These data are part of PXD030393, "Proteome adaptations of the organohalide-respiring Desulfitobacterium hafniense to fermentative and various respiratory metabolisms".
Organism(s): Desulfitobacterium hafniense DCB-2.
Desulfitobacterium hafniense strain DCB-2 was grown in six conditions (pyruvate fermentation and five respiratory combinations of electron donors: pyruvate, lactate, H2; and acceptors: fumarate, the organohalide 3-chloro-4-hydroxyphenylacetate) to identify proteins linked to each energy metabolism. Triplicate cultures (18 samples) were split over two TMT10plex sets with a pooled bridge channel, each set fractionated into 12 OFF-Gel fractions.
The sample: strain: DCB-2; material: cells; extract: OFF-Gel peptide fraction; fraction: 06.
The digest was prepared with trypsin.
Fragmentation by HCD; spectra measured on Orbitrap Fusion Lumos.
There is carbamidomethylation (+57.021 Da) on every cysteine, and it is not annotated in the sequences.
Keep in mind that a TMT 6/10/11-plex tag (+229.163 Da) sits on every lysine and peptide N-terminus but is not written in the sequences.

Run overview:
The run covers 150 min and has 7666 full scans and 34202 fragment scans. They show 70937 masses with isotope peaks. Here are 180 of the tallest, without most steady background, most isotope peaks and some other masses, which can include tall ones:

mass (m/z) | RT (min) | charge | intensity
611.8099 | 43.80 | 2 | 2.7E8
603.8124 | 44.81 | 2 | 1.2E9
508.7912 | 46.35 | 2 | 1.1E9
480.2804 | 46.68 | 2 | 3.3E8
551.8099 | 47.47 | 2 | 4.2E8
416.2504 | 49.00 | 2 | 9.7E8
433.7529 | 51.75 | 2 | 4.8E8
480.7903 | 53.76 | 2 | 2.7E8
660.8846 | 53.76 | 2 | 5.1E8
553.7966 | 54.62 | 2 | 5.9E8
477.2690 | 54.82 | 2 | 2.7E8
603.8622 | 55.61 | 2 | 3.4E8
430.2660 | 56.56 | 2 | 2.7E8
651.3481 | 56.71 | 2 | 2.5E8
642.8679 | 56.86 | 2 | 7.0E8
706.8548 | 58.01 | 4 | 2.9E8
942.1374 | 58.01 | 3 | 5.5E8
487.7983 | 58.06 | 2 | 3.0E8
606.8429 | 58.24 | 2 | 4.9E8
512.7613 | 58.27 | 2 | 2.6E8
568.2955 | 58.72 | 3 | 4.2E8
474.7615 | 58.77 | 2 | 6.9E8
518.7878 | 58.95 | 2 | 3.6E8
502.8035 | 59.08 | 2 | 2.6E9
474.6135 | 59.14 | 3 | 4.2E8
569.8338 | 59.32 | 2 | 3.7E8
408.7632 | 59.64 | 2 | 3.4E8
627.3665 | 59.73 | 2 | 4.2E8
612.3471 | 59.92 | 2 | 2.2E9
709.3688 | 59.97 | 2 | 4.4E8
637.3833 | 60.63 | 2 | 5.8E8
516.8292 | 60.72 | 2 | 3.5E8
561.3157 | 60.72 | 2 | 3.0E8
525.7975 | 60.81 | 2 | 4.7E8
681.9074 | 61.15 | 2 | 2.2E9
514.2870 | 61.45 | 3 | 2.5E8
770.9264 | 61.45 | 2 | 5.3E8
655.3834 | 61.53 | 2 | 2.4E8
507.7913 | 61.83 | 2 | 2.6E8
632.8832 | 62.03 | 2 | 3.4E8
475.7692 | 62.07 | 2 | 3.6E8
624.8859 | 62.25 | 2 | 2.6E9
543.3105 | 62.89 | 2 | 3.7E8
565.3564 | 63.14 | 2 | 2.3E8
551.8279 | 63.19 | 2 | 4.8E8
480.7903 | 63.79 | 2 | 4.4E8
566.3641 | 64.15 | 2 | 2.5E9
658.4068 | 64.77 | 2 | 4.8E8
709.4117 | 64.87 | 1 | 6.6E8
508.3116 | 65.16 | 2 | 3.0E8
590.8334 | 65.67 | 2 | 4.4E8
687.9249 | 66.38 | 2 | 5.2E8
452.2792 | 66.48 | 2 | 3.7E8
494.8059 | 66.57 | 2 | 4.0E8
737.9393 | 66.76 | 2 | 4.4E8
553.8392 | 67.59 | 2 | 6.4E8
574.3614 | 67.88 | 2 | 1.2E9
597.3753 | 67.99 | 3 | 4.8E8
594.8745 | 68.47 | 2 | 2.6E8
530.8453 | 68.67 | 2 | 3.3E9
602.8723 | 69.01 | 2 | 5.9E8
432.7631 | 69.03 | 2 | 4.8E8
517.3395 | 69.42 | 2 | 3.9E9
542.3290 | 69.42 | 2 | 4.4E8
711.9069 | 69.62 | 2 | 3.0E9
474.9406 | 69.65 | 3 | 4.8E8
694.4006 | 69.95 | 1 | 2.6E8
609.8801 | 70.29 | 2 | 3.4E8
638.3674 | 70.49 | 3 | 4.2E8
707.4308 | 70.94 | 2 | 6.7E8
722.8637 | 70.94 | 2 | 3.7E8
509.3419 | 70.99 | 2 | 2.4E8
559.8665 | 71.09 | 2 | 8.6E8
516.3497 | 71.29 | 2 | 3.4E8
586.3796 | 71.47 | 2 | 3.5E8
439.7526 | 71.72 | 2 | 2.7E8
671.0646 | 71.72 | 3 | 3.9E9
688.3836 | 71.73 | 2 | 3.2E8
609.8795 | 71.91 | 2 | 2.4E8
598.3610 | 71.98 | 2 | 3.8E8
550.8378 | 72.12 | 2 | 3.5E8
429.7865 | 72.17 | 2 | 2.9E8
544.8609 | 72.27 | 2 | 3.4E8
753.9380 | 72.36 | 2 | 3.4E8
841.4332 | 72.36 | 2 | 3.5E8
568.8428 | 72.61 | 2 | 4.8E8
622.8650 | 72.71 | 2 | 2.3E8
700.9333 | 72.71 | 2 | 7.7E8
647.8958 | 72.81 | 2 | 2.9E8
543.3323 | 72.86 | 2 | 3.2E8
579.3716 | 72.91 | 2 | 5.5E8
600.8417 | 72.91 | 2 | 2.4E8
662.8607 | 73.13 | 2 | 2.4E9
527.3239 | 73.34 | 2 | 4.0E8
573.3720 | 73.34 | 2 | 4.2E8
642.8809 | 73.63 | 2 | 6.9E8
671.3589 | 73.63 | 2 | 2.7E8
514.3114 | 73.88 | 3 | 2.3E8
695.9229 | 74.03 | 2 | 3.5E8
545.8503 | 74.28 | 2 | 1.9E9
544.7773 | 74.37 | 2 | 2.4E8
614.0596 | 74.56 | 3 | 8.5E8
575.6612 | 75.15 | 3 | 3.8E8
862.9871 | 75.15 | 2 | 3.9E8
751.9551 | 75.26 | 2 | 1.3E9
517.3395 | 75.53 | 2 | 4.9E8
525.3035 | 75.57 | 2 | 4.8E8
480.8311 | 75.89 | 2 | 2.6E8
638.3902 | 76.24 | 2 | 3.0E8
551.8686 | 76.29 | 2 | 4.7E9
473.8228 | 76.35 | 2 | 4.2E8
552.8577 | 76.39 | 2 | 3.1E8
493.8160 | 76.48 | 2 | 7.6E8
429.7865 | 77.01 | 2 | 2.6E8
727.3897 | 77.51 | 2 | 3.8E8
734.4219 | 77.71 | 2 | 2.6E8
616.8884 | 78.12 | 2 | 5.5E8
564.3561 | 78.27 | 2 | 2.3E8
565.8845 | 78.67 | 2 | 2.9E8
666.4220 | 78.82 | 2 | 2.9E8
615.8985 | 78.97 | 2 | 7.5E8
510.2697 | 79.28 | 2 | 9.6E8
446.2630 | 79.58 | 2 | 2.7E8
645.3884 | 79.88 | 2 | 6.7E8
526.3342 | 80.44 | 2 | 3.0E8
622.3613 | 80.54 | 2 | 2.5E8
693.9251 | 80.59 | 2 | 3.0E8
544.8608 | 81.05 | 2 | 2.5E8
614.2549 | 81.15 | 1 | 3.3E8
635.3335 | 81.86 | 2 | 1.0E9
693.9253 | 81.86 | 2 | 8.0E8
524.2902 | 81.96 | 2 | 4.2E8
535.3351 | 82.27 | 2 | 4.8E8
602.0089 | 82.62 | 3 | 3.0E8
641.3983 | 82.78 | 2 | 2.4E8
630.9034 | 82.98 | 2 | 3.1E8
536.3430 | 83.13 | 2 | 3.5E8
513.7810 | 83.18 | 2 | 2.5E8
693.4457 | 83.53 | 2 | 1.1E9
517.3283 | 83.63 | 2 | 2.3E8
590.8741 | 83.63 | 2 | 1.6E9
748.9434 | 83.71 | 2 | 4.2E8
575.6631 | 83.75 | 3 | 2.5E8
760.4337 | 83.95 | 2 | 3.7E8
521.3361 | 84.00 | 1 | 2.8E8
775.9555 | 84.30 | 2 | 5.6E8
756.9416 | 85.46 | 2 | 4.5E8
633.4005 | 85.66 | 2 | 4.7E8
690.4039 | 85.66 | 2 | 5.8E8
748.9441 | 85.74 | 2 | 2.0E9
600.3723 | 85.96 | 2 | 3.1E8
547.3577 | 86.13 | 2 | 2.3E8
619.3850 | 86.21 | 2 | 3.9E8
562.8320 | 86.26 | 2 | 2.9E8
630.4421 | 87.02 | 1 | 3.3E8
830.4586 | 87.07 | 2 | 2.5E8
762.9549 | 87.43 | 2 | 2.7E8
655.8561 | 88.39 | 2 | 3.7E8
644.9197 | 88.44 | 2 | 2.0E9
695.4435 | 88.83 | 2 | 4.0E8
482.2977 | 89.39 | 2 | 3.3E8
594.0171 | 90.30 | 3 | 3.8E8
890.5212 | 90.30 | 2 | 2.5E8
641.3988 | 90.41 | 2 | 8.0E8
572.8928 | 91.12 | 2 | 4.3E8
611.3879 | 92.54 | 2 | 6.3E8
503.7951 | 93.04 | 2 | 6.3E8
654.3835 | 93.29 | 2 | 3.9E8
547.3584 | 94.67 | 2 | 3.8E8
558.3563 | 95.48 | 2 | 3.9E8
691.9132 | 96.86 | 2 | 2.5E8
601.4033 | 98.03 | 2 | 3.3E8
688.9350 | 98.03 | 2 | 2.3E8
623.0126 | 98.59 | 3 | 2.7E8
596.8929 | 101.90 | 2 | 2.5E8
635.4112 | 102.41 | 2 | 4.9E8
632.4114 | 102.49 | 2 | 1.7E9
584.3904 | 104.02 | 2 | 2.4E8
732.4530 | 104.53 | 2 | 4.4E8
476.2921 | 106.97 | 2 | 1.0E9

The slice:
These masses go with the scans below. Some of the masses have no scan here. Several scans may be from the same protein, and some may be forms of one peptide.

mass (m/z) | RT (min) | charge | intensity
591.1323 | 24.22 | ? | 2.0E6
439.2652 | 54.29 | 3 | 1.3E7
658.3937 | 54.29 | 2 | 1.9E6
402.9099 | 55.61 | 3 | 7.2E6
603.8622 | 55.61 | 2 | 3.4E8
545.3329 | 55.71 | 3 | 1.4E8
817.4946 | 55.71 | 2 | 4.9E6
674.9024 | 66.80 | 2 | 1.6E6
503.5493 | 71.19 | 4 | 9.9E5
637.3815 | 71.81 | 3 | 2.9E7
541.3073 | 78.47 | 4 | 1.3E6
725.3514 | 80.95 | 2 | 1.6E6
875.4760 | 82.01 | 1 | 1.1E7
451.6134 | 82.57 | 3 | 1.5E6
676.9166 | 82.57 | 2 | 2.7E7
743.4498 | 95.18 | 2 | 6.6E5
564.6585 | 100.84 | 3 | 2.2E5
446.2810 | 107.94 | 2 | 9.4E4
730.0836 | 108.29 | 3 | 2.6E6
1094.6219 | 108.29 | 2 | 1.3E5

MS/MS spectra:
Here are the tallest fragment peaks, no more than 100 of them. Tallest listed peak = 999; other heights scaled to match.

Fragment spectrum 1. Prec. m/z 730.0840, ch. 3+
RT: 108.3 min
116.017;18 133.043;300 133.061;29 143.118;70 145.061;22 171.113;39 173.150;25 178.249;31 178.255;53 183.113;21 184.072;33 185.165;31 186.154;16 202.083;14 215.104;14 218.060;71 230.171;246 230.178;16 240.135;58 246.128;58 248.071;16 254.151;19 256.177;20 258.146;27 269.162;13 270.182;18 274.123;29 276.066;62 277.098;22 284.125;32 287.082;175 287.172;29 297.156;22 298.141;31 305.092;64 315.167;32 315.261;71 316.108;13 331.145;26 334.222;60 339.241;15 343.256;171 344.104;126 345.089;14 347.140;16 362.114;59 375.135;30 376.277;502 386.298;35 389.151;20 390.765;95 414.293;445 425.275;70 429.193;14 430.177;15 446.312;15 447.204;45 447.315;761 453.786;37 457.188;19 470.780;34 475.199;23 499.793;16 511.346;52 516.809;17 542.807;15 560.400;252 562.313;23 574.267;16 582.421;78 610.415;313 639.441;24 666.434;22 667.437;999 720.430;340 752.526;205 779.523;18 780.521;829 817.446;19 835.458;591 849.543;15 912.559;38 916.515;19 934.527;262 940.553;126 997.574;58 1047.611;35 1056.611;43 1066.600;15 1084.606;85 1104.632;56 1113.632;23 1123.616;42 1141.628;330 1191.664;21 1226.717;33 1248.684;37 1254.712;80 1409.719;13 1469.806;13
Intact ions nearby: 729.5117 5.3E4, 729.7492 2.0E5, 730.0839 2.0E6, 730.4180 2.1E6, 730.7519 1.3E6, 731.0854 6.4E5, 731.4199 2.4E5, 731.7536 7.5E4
Proposed peptides: {"IAPVGICGSGLVDCLAK": "high, 99%"}
Source protein: Ferredoxin (Dhaf_2795, B8FXA0)
Annotation: 133.043 (immonium C(cam)) | 143.118 (int(GI-CO)) | 145.061 (int(GS)) | 171.113 (int(GI)) | 184.072 (int(GSG-H2O)) | 202.083 (int(GSG)) | 215.104 (int(VD)) | 218.060 (int(CG)) | 230.171 (tag ion) | 240.135 (int(SGL-H2O)) | 246.128 (int(IC-CO)) | 248.071 (int(DC-CO)) | 254.151 (int(PVG)) | 258.146 (int(SGL)) | 270.182 (int(VGI)) | 274.123 (int(IC)) | 276.066 (int(DC)) | 287.082 (int(CGS-H2O)) | 305.092 (int(CGS)) | 315.167 (int(GSGL)) | 315.261 (a1) | 331.145 (int(GIC)) | 343.256 (b1) | 362.114 (int(CGSG)) | 375.135 (int(VDC)) | 376.277 (y1) | 386.298 (a2) | 389.151 (int(DCL)) | 414.293 (b2) | 447.315 (y2) | 511.346 (b3) | 560.400 (y3) | 582.421 (a4) | 610.415 (b4) | 639.441 (a5) | 667.437 (b5) | 720.430 (y4) | 752.526 (a6) | 780.521 (b6) | 817.446 (y5-H2O) | 835.458 (y5) | 912.559 (a7) | 916.515 (y6-H2O) | 934.527 (y6) | 940.553 (b7) | 997.574 (b8) | 1047.611 (y7) | 1056.611 (a9) | 1066.600 (b9-H2O) | 1084.606 (b9) | 1104.632 (y8) | 1113.632 (a10) | 1123.616 (b10-H2O) | 1141.628 (b10) | 1191.664 (y9) | 1226.717 (a11) | 1248.684 (y10) | 1254.712 (b11)

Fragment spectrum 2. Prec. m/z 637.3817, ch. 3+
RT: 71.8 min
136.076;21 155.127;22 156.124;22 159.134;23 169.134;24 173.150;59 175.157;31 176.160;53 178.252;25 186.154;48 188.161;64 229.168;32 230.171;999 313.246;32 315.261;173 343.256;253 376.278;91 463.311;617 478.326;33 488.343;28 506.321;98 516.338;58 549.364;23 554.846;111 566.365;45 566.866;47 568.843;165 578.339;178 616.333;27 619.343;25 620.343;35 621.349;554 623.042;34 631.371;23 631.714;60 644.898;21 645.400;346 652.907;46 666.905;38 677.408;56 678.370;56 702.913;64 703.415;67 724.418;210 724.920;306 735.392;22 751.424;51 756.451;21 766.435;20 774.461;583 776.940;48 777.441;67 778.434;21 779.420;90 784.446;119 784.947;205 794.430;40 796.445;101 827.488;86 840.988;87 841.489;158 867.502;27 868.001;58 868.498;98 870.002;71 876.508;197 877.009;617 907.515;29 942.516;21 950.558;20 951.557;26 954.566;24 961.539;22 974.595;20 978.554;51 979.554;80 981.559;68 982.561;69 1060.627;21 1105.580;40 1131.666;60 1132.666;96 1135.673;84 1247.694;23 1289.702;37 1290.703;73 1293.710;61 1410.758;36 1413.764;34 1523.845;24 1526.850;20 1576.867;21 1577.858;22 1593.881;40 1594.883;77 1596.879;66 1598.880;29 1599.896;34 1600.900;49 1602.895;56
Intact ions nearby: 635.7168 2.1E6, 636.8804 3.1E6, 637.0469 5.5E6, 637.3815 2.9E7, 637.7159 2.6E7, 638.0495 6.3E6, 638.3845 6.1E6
Proposed peptides: {"LYDGTKPVDSK": "high, 99%"}
Source protein: Putative cell wall binding repeat 2-containing protein (Dhaf_4483, B8FWI6)
Annotation: 136.076 (immonium Y) | 230.171 (tag ion) | 315.261 (a1) | 343.256 (b1) | 376.278 (y1) | 463.311 (y2) | 478.326 (a2) | 506.321 (b2) | 516.338 (int(GTK)) | 566.365 (y6 2+) | 566.866 (y6 2+ isotope) | 568.843 (b6 2+) | 578.339 (y3) | 621.349 (b3) | 645.400 (y8 2+) | 666.905 (b8 2+) | 677.408 (y4) | 678.370 (b4) | 702.913 (y9 2+) | 703.415 (y9 2+ isotope) | 724.418 (b9 2+) | 724.920 (b9 2+ isotope) | 751.424 (a5) | 756.451 (y5-H2O) | 774.461 (y5) | 779.420 (b5) | 784.446 (y10 2+) | 784.947 (y10 2+ isotope)

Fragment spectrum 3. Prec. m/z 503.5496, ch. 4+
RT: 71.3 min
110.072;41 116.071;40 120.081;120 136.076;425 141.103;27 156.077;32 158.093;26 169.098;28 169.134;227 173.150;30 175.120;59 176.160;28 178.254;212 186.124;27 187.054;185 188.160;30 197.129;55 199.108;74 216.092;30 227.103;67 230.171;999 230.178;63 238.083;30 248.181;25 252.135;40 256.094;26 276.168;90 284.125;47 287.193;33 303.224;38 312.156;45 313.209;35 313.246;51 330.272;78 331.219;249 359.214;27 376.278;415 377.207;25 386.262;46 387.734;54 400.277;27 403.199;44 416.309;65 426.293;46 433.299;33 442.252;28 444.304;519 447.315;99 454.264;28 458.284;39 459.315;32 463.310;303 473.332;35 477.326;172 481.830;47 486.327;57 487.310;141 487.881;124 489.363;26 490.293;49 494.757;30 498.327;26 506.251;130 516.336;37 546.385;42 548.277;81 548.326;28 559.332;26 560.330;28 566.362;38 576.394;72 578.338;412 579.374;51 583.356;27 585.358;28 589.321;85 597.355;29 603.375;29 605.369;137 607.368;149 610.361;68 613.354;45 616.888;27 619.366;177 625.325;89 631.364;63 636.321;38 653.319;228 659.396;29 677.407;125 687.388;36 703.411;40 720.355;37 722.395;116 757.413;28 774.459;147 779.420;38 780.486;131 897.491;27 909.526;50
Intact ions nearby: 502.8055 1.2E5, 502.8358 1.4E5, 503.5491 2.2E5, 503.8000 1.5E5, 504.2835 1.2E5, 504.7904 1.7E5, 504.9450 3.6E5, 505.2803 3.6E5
Against scan 2, the neutral mass is about 101.05 Da heavier. Recurring here: scan 2's y1, y2, y3, y4, y5 and y6 2+. Moved by the same mass, divided by the ion's charge: that scan's b1 to 444.304 (b2 here), b2 to 607.368 (b3 here), b3 to 722.395 (b4 here), b4 to 779.420 (b5 here), b6 2+ to 619.366 (b7 2+ here).
Proposed peptides: {"TLYDGTKPVDSK": "high, 99%"}
Source protein: Putative cell wall binding repeat 2-containing protein (Dhaf_4483, B8FWI6)
Annotation: 136.076 (immonium Y) | 230.171 (tag ion) | 303.224 (a1) | 312.156 (int(PVD)) | 331.219 (b1) | 376.278 (y1) | 387.734 (y5 2+) | 416.309 (a2) | 426.293 (b2-H2O) | 444.304 (b2) | 463.310 (y2) | 498.327 (int(GTK-H2O)) | 516.336 (int(GTK)) | 560.330 (y3-H2O) | 566.362 (y6 2+) | 578.338 (y3) | 579.374 (a3) | 607.368 (b3) | 610.361 (b7-H2O 2+) | 616.888 (y7 2+) | 619.366 (b7 2+) | 631.364 (int(DGTK)) | 659.396 (y4-H2O) | 677.407 (y4) | 722.395 (b4) | 774.459 (y5) | 779.420 (b5)

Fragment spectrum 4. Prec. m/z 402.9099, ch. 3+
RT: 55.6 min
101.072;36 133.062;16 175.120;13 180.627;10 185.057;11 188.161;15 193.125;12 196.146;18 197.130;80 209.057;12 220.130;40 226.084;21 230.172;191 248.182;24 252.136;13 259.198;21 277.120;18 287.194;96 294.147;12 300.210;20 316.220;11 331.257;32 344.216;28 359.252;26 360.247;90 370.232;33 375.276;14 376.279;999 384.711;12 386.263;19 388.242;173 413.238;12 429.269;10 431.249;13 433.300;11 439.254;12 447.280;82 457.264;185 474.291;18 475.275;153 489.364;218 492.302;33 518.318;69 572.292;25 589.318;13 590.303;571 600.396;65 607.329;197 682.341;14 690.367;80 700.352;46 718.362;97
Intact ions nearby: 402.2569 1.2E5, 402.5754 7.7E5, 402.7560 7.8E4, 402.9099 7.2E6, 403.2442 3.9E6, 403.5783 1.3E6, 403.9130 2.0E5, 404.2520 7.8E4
Proposed peptides: {"GTSDQIK": "high, 98%"}
Source protein: Putative cell wall binding repeat 2-containing protein (Dhaf_4483, B8FWI6)
Annotation: 101.072 (immonium Q) | 230.172 (tag ion) | 259.198 (a1) | 287.194 (b1) | 359.252 (y1-NH3) | 360.247 (a2) | 370.232 (b2-H2O) | 376.279 (y1) | 388.242 (b2) | 447.280 (a3) | 457.264 (b3-H2O) | 475.275 (b3) | 489.364 (y2) | 572.292 (b4-H2O) | 590.303 (b4) | 600.396 (y3-NH3) | 690.367 (a5) | 700.352 (b5-H2O) | 718.362 (b5)

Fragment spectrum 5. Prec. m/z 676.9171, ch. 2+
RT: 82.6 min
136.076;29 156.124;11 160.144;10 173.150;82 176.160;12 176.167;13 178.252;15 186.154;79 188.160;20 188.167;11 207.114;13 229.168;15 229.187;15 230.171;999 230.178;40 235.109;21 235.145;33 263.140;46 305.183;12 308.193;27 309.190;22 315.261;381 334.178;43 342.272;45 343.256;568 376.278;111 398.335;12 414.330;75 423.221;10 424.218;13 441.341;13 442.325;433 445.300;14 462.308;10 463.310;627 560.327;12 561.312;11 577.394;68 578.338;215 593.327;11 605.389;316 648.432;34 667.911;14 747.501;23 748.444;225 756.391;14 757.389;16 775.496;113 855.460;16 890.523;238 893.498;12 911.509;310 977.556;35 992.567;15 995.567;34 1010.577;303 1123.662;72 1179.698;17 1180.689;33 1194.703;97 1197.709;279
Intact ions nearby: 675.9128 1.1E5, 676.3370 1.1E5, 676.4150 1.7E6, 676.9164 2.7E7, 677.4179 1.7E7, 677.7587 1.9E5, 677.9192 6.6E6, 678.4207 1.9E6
Proposed peptides: {"IVYAVDSK": "high, 99%"}
Source protein: Ferredoxin (Dhaf_2795, B8FXA0)
Annotation: 136.076 (immonium Y) | 207.114 (int(YA-CO)) | 230.171 (tag ion) | 235.109 (int(YA)) | 235.145 (int(VY-CO)) | 263.140 (int(VY)) | 315.261 (a1) | 334.178 (int(VYA)) | 343.256 (b1) | 376.278 (y1) | 414.330 (a2) | 442.325 (b2) | 445.300 (y2-H2O) | 463.310 (y2) | 560.327 (y3-H2O) | 561.312 (y3-NH3) | 577.394 (a3) | 578.338 (y3) | 605.389 (b3) | 667.911 (parent-H2O 2+) | 747.501 (a5) | 748.444 (y5) | 775.496 (b5) | 890.523 (b6) | 893.498 (y6-H2O) | 911.509 (y6) | 977.556 (b7) | 992.567 (y7-H2O) | 1010.577 (y7)

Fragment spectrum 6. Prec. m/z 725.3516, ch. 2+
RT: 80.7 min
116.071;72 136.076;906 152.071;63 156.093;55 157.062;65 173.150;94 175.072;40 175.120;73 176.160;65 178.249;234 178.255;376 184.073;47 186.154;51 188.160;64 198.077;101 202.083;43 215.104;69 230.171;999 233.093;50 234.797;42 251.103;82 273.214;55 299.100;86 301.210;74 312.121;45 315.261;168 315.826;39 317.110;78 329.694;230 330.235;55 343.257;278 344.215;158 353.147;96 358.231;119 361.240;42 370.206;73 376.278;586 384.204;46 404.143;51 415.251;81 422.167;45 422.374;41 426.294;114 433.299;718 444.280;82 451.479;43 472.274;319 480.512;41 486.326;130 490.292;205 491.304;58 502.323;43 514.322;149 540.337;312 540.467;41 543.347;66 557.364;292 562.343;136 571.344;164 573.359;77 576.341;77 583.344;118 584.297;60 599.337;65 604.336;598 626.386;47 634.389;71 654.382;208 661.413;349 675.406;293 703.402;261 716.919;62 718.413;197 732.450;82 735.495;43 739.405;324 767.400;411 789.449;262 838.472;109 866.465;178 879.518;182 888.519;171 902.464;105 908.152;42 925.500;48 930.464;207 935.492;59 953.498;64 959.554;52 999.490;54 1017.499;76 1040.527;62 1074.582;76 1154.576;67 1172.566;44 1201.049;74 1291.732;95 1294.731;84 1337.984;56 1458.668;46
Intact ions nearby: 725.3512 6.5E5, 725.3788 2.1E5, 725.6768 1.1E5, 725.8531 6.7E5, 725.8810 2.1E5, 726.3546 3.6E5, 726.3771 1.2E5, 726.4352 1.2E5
Proposed peptides: {"LM[Oxidation]NYYSSNNV": "medium, 65%"}
Source protein: GntR domain protein (Dhaf_3405, B8FPJ1), if the peptide is right
Annotation: 136.076 (immonium Y) | 215.104 (y2-NH3) | 230.171 (tag ion) | 315.261 (a1) | 343.257 (b1) | 426.294 (b2-CH4SO) | 490.292 (b2) | 540.337 (b3-CH4SO) | 576.341 (a3) | 604.336 (b3) | 703.402 (b4-CH4SO) | 739.405 (a4) | 767.400 (b4) | 866.465 (b5-CH4SO) | 902.464 (a5) | 930.464 (b5) | 953.498 (b6-CH4SO) | 999.490 (b6-H2O) | 1017.499 (b6) | 1040.527 (b7-CH4SO) | 1154.576 (b8-CH4SO)

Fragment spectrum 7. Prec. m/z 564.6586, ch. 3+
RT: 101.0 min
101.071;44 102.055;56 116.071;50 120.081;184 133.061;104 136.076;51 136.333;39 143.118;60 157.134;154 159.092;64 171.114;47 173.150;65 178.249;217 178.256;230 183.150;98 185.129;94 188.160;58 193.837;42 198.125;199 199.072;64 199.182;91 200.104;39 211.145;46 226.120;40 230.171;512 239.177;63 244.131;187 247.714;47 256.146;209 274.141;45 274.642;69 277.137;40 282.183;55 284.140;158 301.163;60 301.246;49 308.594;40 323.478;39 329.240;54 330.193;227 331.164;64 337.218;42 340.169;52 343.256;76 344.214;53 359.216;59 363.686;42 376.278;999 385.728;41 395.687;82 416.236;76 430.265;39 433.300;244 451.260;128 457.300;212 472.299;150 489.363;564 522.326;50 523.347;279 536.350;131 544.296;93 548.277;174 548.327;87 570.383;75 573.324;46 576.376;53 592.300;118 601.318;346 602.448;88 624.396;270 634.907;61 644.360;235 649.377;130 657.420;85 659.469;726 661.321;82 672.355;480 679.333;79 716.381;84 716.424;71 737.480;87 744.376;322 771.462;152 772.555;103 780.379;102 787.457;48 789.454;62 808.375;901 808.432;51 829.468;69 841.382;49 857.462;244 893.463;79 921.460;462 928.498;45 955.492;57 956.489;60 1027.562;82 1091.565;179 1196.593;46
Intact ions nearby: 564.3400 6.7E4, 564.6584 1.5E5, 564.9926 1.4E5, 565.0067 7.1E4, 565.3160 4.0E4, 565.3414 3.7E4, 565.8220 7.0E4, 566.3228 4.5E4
Proposed peptides: {"GEQGAPWLTFK": "high, 99%"}
Source protein: ABC transporter, CydDC cysteine exporter (CydDC-E) family, permease/ATP-binding protein CydD (Dhaf_1312, B8G250)
Annotation: 101.071 (immonium Q) | 102.055 (immonium E) | 120.081 (immonium F) | 159.092 (immonium W) | 226.120 (int(GAP)) | 230.171 (tag ion) | 376.278 (y1) | 416.236 (b2) | 523.347 (y2) | 544.296 (b3) | 573.324 (a4) | 601.318 (b4) | 624.396 (y3) | 644.360 (a5) | 672.355 (b5) | 737.480 (y4) | 955.492 (b7) | 956.489 (b7 isotope)

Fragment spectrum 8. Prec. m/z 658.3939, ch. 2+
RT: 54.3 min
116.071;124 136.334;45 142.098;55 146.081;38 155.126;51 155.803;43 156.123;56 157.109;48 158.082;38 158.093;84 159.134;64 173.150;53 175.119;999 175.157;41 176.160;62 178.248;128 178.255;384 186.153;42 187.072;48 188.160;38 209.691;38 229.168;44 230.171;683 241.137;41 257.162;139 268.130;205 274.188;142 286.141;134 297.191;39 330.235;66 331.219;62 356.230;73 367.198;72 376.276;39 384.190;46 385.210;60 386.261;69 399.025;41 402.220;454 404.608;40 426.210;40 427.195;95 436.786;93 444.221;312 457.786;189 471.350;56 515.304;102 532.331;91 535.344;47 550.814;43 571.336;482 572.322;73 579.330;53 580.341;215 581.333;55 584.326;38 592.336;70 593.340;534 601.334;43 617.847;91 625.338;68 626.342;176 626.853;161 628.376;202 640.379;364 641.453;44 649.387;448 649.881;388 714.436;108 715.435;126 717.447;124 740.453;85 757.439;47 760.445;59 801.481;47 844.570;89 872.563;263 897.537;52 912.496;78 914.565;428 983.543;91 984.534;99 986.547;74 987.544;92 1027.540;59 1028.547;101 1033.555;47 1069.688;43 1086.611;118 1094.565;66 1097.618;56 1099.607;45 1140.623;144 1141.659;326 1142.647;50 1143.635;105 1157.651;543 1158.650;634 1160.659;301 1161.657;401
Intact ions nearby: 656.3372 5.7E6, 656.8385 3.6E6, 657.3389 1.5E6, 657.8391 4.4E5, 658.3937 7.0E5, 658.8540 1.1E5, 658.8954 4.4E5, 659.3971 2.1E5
Proposed peptides: {"GDLKPGDR": "medium, 65%"}
Source protein: GntR domain protein (Dhaf_3405, B8FPJ1), if the peptide is right
Annotation: 157.109 (y1-H2O) | 158.093 (y1-NH3) | 175.119 (y1) | 230.171 (tag ion) | 402.220 (b2) | 426.210 (y4-H2O) | 427.195 (y4-NH3) | 436.786 (b4 2+) | 444.221 (y4) | 457.786 (y6 2+) | 515.304 (b3) | 571.336 (b7 2+) | 649.387 (parent-H2O 2+) | 649.881 (parent-NH3 2+) | 801.481 (y5) | 844.570 (a4) | 872.563 (b4) | 897.537 (y6-NH3) | 914.565 (y6) | 1141.659 (b7)

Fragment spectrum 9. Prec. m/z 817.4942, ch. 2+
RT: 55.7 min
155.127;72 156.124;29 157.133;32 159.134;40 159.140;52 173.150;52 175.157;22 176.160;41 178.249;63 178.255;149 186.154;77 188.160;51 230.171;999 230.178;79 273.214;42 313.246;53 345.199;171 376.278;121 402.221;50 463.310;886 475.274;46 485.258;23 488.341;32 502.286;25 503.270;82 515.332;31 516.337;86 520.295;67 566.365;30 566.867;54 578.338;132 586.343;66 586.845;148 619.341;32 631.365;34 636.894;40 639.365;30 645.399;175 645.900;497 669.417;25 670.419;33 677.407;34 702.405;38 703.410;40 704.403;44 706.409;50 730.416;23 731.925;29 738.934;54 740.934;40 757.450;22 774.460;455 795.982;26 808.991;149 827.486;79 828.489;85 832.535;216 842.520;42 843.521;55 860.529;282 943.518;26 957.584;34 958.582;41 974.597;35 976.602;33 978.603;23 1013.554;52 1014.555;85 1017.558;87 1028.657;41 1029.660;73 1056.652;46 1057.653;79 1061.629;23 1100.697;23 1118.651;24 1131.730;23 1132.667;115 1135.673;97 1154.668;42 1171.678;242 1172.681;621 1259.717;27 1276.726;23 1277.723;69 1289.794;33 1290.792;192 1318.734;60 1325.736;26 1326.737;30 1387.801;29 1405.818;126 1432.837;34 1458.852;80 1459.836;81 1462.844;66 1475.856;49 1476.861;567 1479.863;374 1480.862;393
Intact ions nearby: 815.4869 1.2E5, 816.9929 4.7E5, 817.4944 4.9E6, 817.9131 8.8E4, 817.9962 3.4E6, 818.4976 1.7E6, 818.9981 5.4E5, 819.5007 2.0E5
Relative to scan 2, this peptide measures about 276.15 Da lighter. Shared peaks include that scan's y1, y2, y3, y4, y5, y6 2+ and y8 2+. Moved by the same mass, divided by the ion's charge: scan 2's b3 to 345.199 (b1 here), b4 to 402.221 (b2 here), b5 to 503.270 (b3 here), b9 2+ to 586.343 (b7 2+ here).
Proposed peptides: {"DGTKPVDSK": "high, 99%"}
Source protein: Putative cell wall binding repeat 2-containing protein (Dhaf_4483, B8FWI6)
Annotation: 230.171 (tag ion) | 345.199 (b1) | 376.278 (y1) | 402.221 (b2) | 463.310 (y2) | 475.274 (a3) | 485.258 (b3-H2O) | 503.270 (b3) | 516.337 (int(GTK)) | 566.365 (y6 2+) | 578.338 (y3) | 586.343 (b7 2+) | 645.399 (y8 2+) | 669.417 (int(KPVD)) | 677.407 (y4) | 774.460 (y5) | 832.535 (a4) | 842.520 (b4-H2O) | 860.529 (b4) | 957.584 (b5) | 958.582 (b5 isotope) | 1028.657 (a6) | 1056.652 (b6) | 1131.730 (y6) | 1171.678 (b7) | 1289.794 (y8)

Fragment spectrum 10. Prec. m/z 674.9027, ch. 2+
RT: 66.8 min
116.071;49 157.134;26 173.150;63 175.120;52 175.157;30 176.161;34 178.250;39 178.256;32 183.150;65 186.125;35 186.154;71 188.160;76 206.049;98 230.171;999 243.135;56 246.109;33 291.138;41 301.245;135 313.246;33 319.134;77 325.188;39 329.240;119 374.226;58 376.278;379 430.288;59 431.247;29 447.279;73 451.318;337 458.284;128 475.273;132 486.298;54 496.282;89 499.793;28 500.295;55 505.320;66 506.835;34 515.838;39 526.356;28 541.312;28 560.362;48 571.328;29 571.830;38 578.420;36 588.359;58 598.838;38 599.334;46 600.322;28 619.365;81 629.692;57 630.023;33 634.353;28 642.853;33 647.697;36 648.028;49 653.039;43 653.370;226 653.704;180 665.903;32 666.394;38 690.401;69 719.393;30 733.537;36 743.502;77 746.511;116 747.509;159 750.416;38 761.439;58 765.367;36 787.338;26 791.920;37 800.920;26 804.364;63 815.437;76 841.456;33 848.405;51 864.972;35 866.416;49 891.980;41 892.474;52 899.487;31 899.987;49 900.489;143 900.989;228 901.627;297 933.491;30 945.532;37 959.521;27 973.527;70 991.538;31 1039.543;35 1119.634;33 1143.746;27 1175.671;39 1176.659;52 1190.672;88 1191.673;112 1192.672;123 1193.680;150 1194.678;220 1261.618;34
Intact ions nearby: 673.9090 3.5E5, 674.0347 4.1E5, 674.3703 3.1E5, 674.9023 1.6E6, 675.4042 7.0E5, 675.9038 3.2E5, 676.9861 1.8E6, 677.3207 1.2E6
Proposed peptides: no reliable match

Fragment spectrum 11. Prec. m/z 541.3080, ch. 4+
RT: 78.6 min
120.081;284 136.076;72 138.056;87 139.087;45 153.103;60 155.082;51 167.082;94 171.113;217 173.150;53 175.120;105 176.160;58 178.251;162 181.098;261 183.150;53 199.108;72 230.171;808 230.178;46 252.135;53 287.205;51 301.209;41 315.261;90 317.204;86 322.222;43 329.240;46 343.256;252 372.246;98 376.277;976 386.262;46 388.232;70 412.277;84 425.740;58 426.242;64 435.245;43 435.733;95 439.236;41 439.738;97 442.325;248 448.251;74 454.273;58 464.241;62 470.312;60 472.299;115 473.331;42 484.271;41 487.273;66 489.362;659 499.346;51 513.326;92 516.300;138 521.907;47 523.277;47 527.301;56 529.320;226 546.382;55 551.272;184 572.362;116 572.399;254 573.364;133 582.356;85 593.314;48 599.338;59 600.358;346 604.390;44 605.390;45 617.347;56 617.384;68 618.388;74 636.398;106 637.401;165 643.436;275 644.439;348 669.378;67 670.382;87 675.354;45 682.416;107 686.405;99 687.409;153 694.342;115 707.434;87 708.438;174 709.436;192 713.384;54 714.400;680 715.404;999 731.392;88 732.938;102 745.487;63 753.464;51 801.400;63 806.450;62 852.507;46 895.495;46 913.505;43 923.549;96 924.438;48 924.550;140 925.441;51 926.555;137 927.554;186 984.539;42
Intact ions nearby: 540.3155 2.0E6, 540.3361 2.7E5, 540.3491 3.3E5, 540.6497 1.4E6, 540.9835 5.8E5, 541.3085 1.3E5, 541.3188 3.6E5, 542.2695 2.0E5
Proposed peptides: {"SM[Oxidation]SFTSIKSDDIK": "high, 99%"}
Source protein: Putative cell wall binding repeat 2-containing protein (Dhaf_4483, B8FWI6)
Annotation: 120.081 (immonium F) | 230.171 (tag ion) | 317.204 (b1) | 376.277 (y1) | 464.241 (b2) | 487.273 (b3-CH4SO) | 489.362 (y2) | 523.277 (a3) | 551.272 (b3) | 582.356 (y6 2+) | 604.390 (y3) | 675.354 (int(KSDD)) | 682.416 (y8 2+) | 732.938 (y9 2+) | 806.450 (y5)
Another precursor seems to contribute: IEGANPTAM[Oxidation]LK, charge 3, m/z 540.32; its peaks: 472.299 (b2) | 529.320 (b3) | 600.358 (b4) | 636.398 (y3) | 707.434 (y4) | 714.400 (b5)

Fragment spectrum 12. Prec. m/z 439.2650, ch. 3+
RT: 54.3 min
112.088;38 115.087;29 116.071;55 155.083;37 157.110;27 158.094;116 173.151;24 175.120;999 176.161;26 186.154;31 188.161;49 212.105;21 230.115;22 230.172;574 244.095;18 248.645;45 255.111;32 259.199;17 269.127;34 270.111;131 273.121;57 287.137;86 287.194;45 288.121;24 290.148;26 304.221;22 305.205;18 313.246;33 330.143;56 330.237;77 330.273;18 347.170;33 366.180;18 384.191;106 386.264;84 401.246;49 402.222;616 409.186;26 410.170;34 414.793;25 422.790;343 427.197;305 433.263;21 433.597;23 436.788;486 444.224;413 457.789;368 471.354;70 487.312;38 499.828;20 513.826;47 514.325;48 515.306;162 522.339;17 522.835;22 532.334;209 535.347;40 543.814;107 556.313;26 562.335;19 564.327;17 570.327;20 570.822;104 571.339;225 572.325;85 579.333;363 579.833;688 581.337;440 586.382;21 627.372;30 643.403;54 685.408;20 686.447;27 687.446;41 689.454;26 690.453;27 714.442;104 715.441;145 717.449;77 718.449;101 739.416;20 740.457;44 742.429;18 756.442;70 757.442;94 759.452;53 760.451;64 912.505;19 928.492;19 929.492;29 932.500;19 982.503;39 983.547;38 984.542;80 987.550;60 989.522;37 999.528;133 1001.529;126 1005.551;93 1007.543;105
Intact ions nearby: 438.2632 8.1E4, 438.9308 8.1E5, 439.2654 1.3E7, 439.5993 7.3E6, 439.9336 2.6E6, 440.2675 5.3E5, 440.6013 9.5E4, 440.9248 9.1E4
Proposed peptides: {"GDLKPGDR": "high, 99%"}
Source protein: GntR domain protein (Dhaf_3405, B8FPJ1)
Annotation: 112.088 (immonium R-NH3) | 157.110 (y1-H2O) | 158.094 (y1-NH3) | 175.120 (y1) | 230.172 (tag ion) | 259.199 (a1) | 270.111 (int(PGD)) | 273.121 (y2-NH3) | 287.194 (b1) | 290.148 (y2) | 330.143 (y3-NH3) | 347.170 (y3) | 401.246 (y5 2+) | 402.222 (b2) | 427.197 (y4-NH3) | 433.263 (parent-H2O 3+) | 433.597 (parent-H2O 3+ isotope) | 436.788 (b4 2+) | 444.224 (y4) | 457.789 (y6 2+) | 487.312 (a3) | 513.826 (b6 2+) | 514.325 (b6 2+ isotope) | 515.306 (b3) | 562.335 (b7-H2O 2+) | 571.339 (b7 2+) | 586.382 (int(DLK)) | 627.372 (int(KPGD))

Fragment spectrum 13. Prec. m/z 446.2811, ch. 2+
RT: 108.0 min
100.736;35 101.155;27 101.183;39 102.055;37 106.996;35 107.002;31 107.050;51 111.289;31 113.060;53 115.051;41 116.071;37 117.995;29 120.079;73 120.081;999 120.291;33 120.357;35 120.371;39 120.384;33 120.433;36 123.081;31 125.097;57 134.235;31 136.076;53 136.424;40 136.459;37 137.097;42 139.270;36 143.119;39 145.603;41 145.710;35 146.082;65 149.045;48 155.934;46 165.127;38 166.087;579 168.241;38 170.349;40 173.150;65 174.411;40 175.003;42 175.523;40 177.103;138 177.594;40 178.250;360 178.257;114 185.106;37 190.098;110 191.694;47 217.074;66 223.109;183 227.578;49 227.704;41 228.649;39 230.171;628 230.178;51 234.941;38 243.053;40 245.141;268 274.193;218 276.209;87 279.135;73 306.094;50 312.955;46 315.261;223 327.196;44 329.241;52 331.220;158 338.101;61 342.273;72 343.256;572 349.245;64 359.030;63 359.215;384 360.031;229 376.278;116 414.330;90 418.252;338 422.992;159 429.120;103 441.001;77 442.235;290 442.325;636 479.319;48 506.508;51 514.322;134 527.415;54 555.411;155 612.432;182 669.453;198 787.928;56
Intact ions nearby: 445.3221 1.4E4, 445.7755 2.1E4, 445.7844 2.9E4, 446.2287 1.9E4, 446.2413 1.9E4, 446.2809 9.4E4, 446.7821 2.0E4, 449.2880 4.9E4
Proposed peptides: {"IVIGGGF": "fairly high, 95%"}
Source protein: Ferredoxin (Dhaf_2795, B8FXA0)
Annotation: 120.081 (immonium F) | 166.087 (y1) | 223.109 (y2) | 230.171 (tag ion) | 315.261 (a1) | 343.256 (b1) | 414.330 (a2) | 442.325 (b2) | 527.415 (a3) | 555.411 (b3) | 612.432 (b4) | 669.453 (b5)

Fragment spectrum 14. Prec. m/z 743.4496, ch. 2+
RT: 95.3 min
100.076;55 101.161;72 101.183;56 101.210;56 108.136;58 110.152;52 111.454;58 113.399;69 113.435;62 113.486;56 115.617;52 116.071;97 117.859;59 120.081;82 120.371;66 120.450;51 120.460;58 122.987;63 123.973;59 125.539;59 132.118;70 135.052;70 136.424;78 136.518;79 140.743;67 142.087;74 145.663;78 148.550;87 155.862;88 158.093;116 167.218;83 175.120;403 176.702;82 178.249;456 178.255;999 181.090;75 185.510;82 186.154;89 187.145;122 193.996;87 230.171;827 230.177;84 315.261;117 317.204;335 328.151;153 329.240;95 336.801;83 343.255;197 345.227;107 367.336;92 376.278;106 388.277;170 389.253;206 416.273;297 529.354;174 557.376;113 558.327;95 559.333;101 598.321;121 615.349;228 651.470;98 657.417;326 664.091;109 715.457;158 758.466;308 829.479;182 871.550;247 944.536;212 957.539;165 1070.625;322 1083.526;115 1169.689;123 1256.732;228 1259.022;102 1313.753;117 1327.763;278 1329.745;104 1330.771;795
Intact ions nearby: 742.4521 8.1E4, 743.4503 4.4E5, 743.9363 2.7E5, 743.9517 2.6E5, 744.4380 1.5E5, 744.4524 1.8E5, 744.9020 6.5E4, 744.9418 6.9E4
Proposed peptides: {"SVLQTLPETLR": "high, 99%"}
Source protein: Ferredoxin (Dhaf_2795, B8FXA0)
Annotation: 158.093 (y1-NH3) | 175.120 (y1) | 230.171 (tag ion) | 317.204 (b1) | 328.151 (int(PET)) | 388.277 (a2) | 389.253 (y3) | 416.273 (b2) | 529.354 (b3) | 598.321 (y5-NH3) | 615.349 (y5) | 657.417 (b4) | 758.466 (b5) | 829.479 (y7) | 871.550 (b6) | 957.539 (y8) | 1070.625 (y9) | 1169.689 (y10)

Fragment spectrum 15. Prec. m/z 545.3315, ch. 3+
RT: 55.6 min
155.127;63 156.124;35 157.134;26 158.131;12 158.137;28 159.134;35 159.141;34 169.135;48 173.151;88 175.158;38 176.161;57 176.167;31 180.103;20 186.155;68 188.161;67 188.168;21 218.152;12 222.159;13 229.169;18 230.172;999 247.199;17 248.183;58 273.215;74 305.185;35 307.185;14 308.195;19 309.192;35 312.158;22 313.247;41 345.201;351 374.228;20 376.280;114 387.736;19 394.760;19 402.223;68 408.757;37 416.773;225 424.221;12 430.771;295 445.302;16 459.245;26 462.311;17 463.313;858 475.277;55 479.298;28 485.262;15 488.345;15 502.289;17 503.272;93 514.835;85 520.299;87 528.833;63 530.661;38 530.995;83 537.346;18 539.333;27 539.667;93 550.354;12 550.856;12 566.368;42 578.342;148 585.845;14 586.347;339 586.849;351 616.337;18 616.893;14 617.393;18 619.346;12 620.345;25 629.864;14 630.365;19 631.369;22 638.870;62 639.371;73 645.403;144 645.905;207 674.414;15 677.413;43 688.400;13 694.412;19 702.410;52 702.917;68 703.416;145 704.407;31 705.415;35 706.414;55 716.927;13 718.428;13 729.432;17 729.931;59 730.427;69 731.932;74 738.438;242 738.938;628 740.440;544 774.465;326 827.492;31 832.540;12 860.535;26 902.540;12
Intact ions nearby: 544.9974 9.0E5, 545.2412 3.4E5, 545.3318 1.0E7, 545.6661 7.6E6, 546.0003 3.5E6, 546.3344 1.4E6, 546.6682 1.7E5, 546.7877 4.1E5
Same neutral mass as scan 9, at another charge and at about the same time. Shared peaks include scan 9's b7 2+, y1, y2, y3, y4, y5, y6 2+ and y8 2+.
Proposed peptides: {"DGTKPVDSK": "high, 99%"}
Source protein: Putative cell wall binding repeat 2-containing protein (Dhaf_4483, B8FWI6)
Annotation: 230.172 (tag ion) | 312.158 (int(PVD)) | 345.201 (b1) | 374.228 (a2) | 376.280 (y1) | 387.736 (y5 2+) | 402.223 (b2) | 430.771 (b4 2+) | 445.302 (y2-H2O) | 463.313 (y2) | 475.277 (a3) | 479.298 (b5 2+) | 485.262 (b3-H2O) | 503.272 (b3) | 528.833 (b6 2+) | 539.333 (parent-H2O 3+) | 566.368 (y6 2+) | 578.342 (y3) | 586.347 (b7 2+) | 586.849 (b7 2+ isotope) | 616.893 (y7 2+) | 617.393 (y7 2+ isotope) | 629.864 (b8 2+) | 630.365 (b8 2+ isotope) | 645.403 (y8 2+) | 645.905 (y8 2+ isotope) | 677.413 (y4) | 774.465 (y5) | 832.540 (a4) | 860.535 (b4)

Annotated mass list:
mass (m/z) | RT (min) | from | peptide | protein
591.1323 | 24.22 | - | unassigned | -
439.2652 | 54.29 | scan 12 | GDLKPGDR | GntR domain protein (B8FPJ1)
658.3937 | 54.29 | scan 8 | GDLKPGDR (uncertain) | GntR domain protein (B8FPJ1), if the peptide is right
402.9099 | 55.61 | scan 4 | GTSDQIK | Putative cell wall binding repeat 2-containing protein (B8FWI6)
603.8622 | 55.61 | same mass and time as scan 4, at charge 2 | GTSDQIK | Putative cell wall binding repeat 2-containing protein (B8FWI6)
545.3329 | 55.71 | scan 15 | DGTKPVDSK | Putative cell wall binding repeat 2-containing protein (B8FWI6)
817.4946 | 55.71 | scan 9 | DGTKPVDSK | Putative cell wall binding repeat 2-containing protein (B8FWI6)
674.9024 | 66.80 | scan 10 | unassigned | -
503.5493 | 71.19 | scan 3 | TLYDGTKPVDSK | Putative cell wall binding repeat 2-containing protein (B8FWI6)
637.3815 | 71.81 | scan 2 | LYDGTKPVDSK | Putative cell wall binding repeat 2-containing protein (B8FWI6)
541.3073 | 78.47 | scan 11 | SM[Oxidation]SFTSIKSDDIK | Putative cell wall binding repeat 2-containing protein (B8FWI6)
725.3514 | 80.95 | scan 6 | LM[Oxidation]NYYSSNNV (uncertain) | GntR domain protein (B8FPJ1), if the peptide is right
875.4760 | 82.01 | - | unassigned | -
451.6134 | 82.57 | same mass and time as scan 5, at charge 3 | IVYAVDSK | Ferredoxin (B8FXA0)
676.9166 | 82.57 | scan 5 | IVYAVDSK | Ferredoxin (B8FXA0)
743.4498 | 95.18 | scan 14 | SVLQTLPETLR | Ferredoxin (B8FXA0)
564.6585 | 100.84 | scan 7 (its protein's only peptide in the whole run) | GEQGAPWLTFK | ABC transporter, CydDC cysteine exporter (CydDC-E) family, permease/ATP-binding protein CydD (B8G250) (rests on one peptide)
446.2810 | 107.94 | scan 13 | IVIGGGF | Ferredoxin (B8FXA0)
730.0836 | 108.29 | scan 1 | IAPVGICGSGLVDCLAK | Ferredoxin (B8FXA0)
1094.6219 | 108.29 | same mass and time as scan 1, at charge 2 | IAPVGICGSGLVDCLAK | Ferredoxin (B8FXA0)

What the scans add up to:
- Scans 1, 5, 13 and 14: 4 peptides of Ferredoxin (Dhaf_2795, B8FXA0). These scans cover residues 168-178, 253-260, 441-457 and 542-548 of its 638 residues.
- Scans 2, 3, 4, 9, 11 and 15: 5 peptides of Putative cell wall binding repeat 2-containing protein (Dhaf_4483, B8FWI6). These scans cover residues 861-885 and 1039-1045 of its 1135 residues.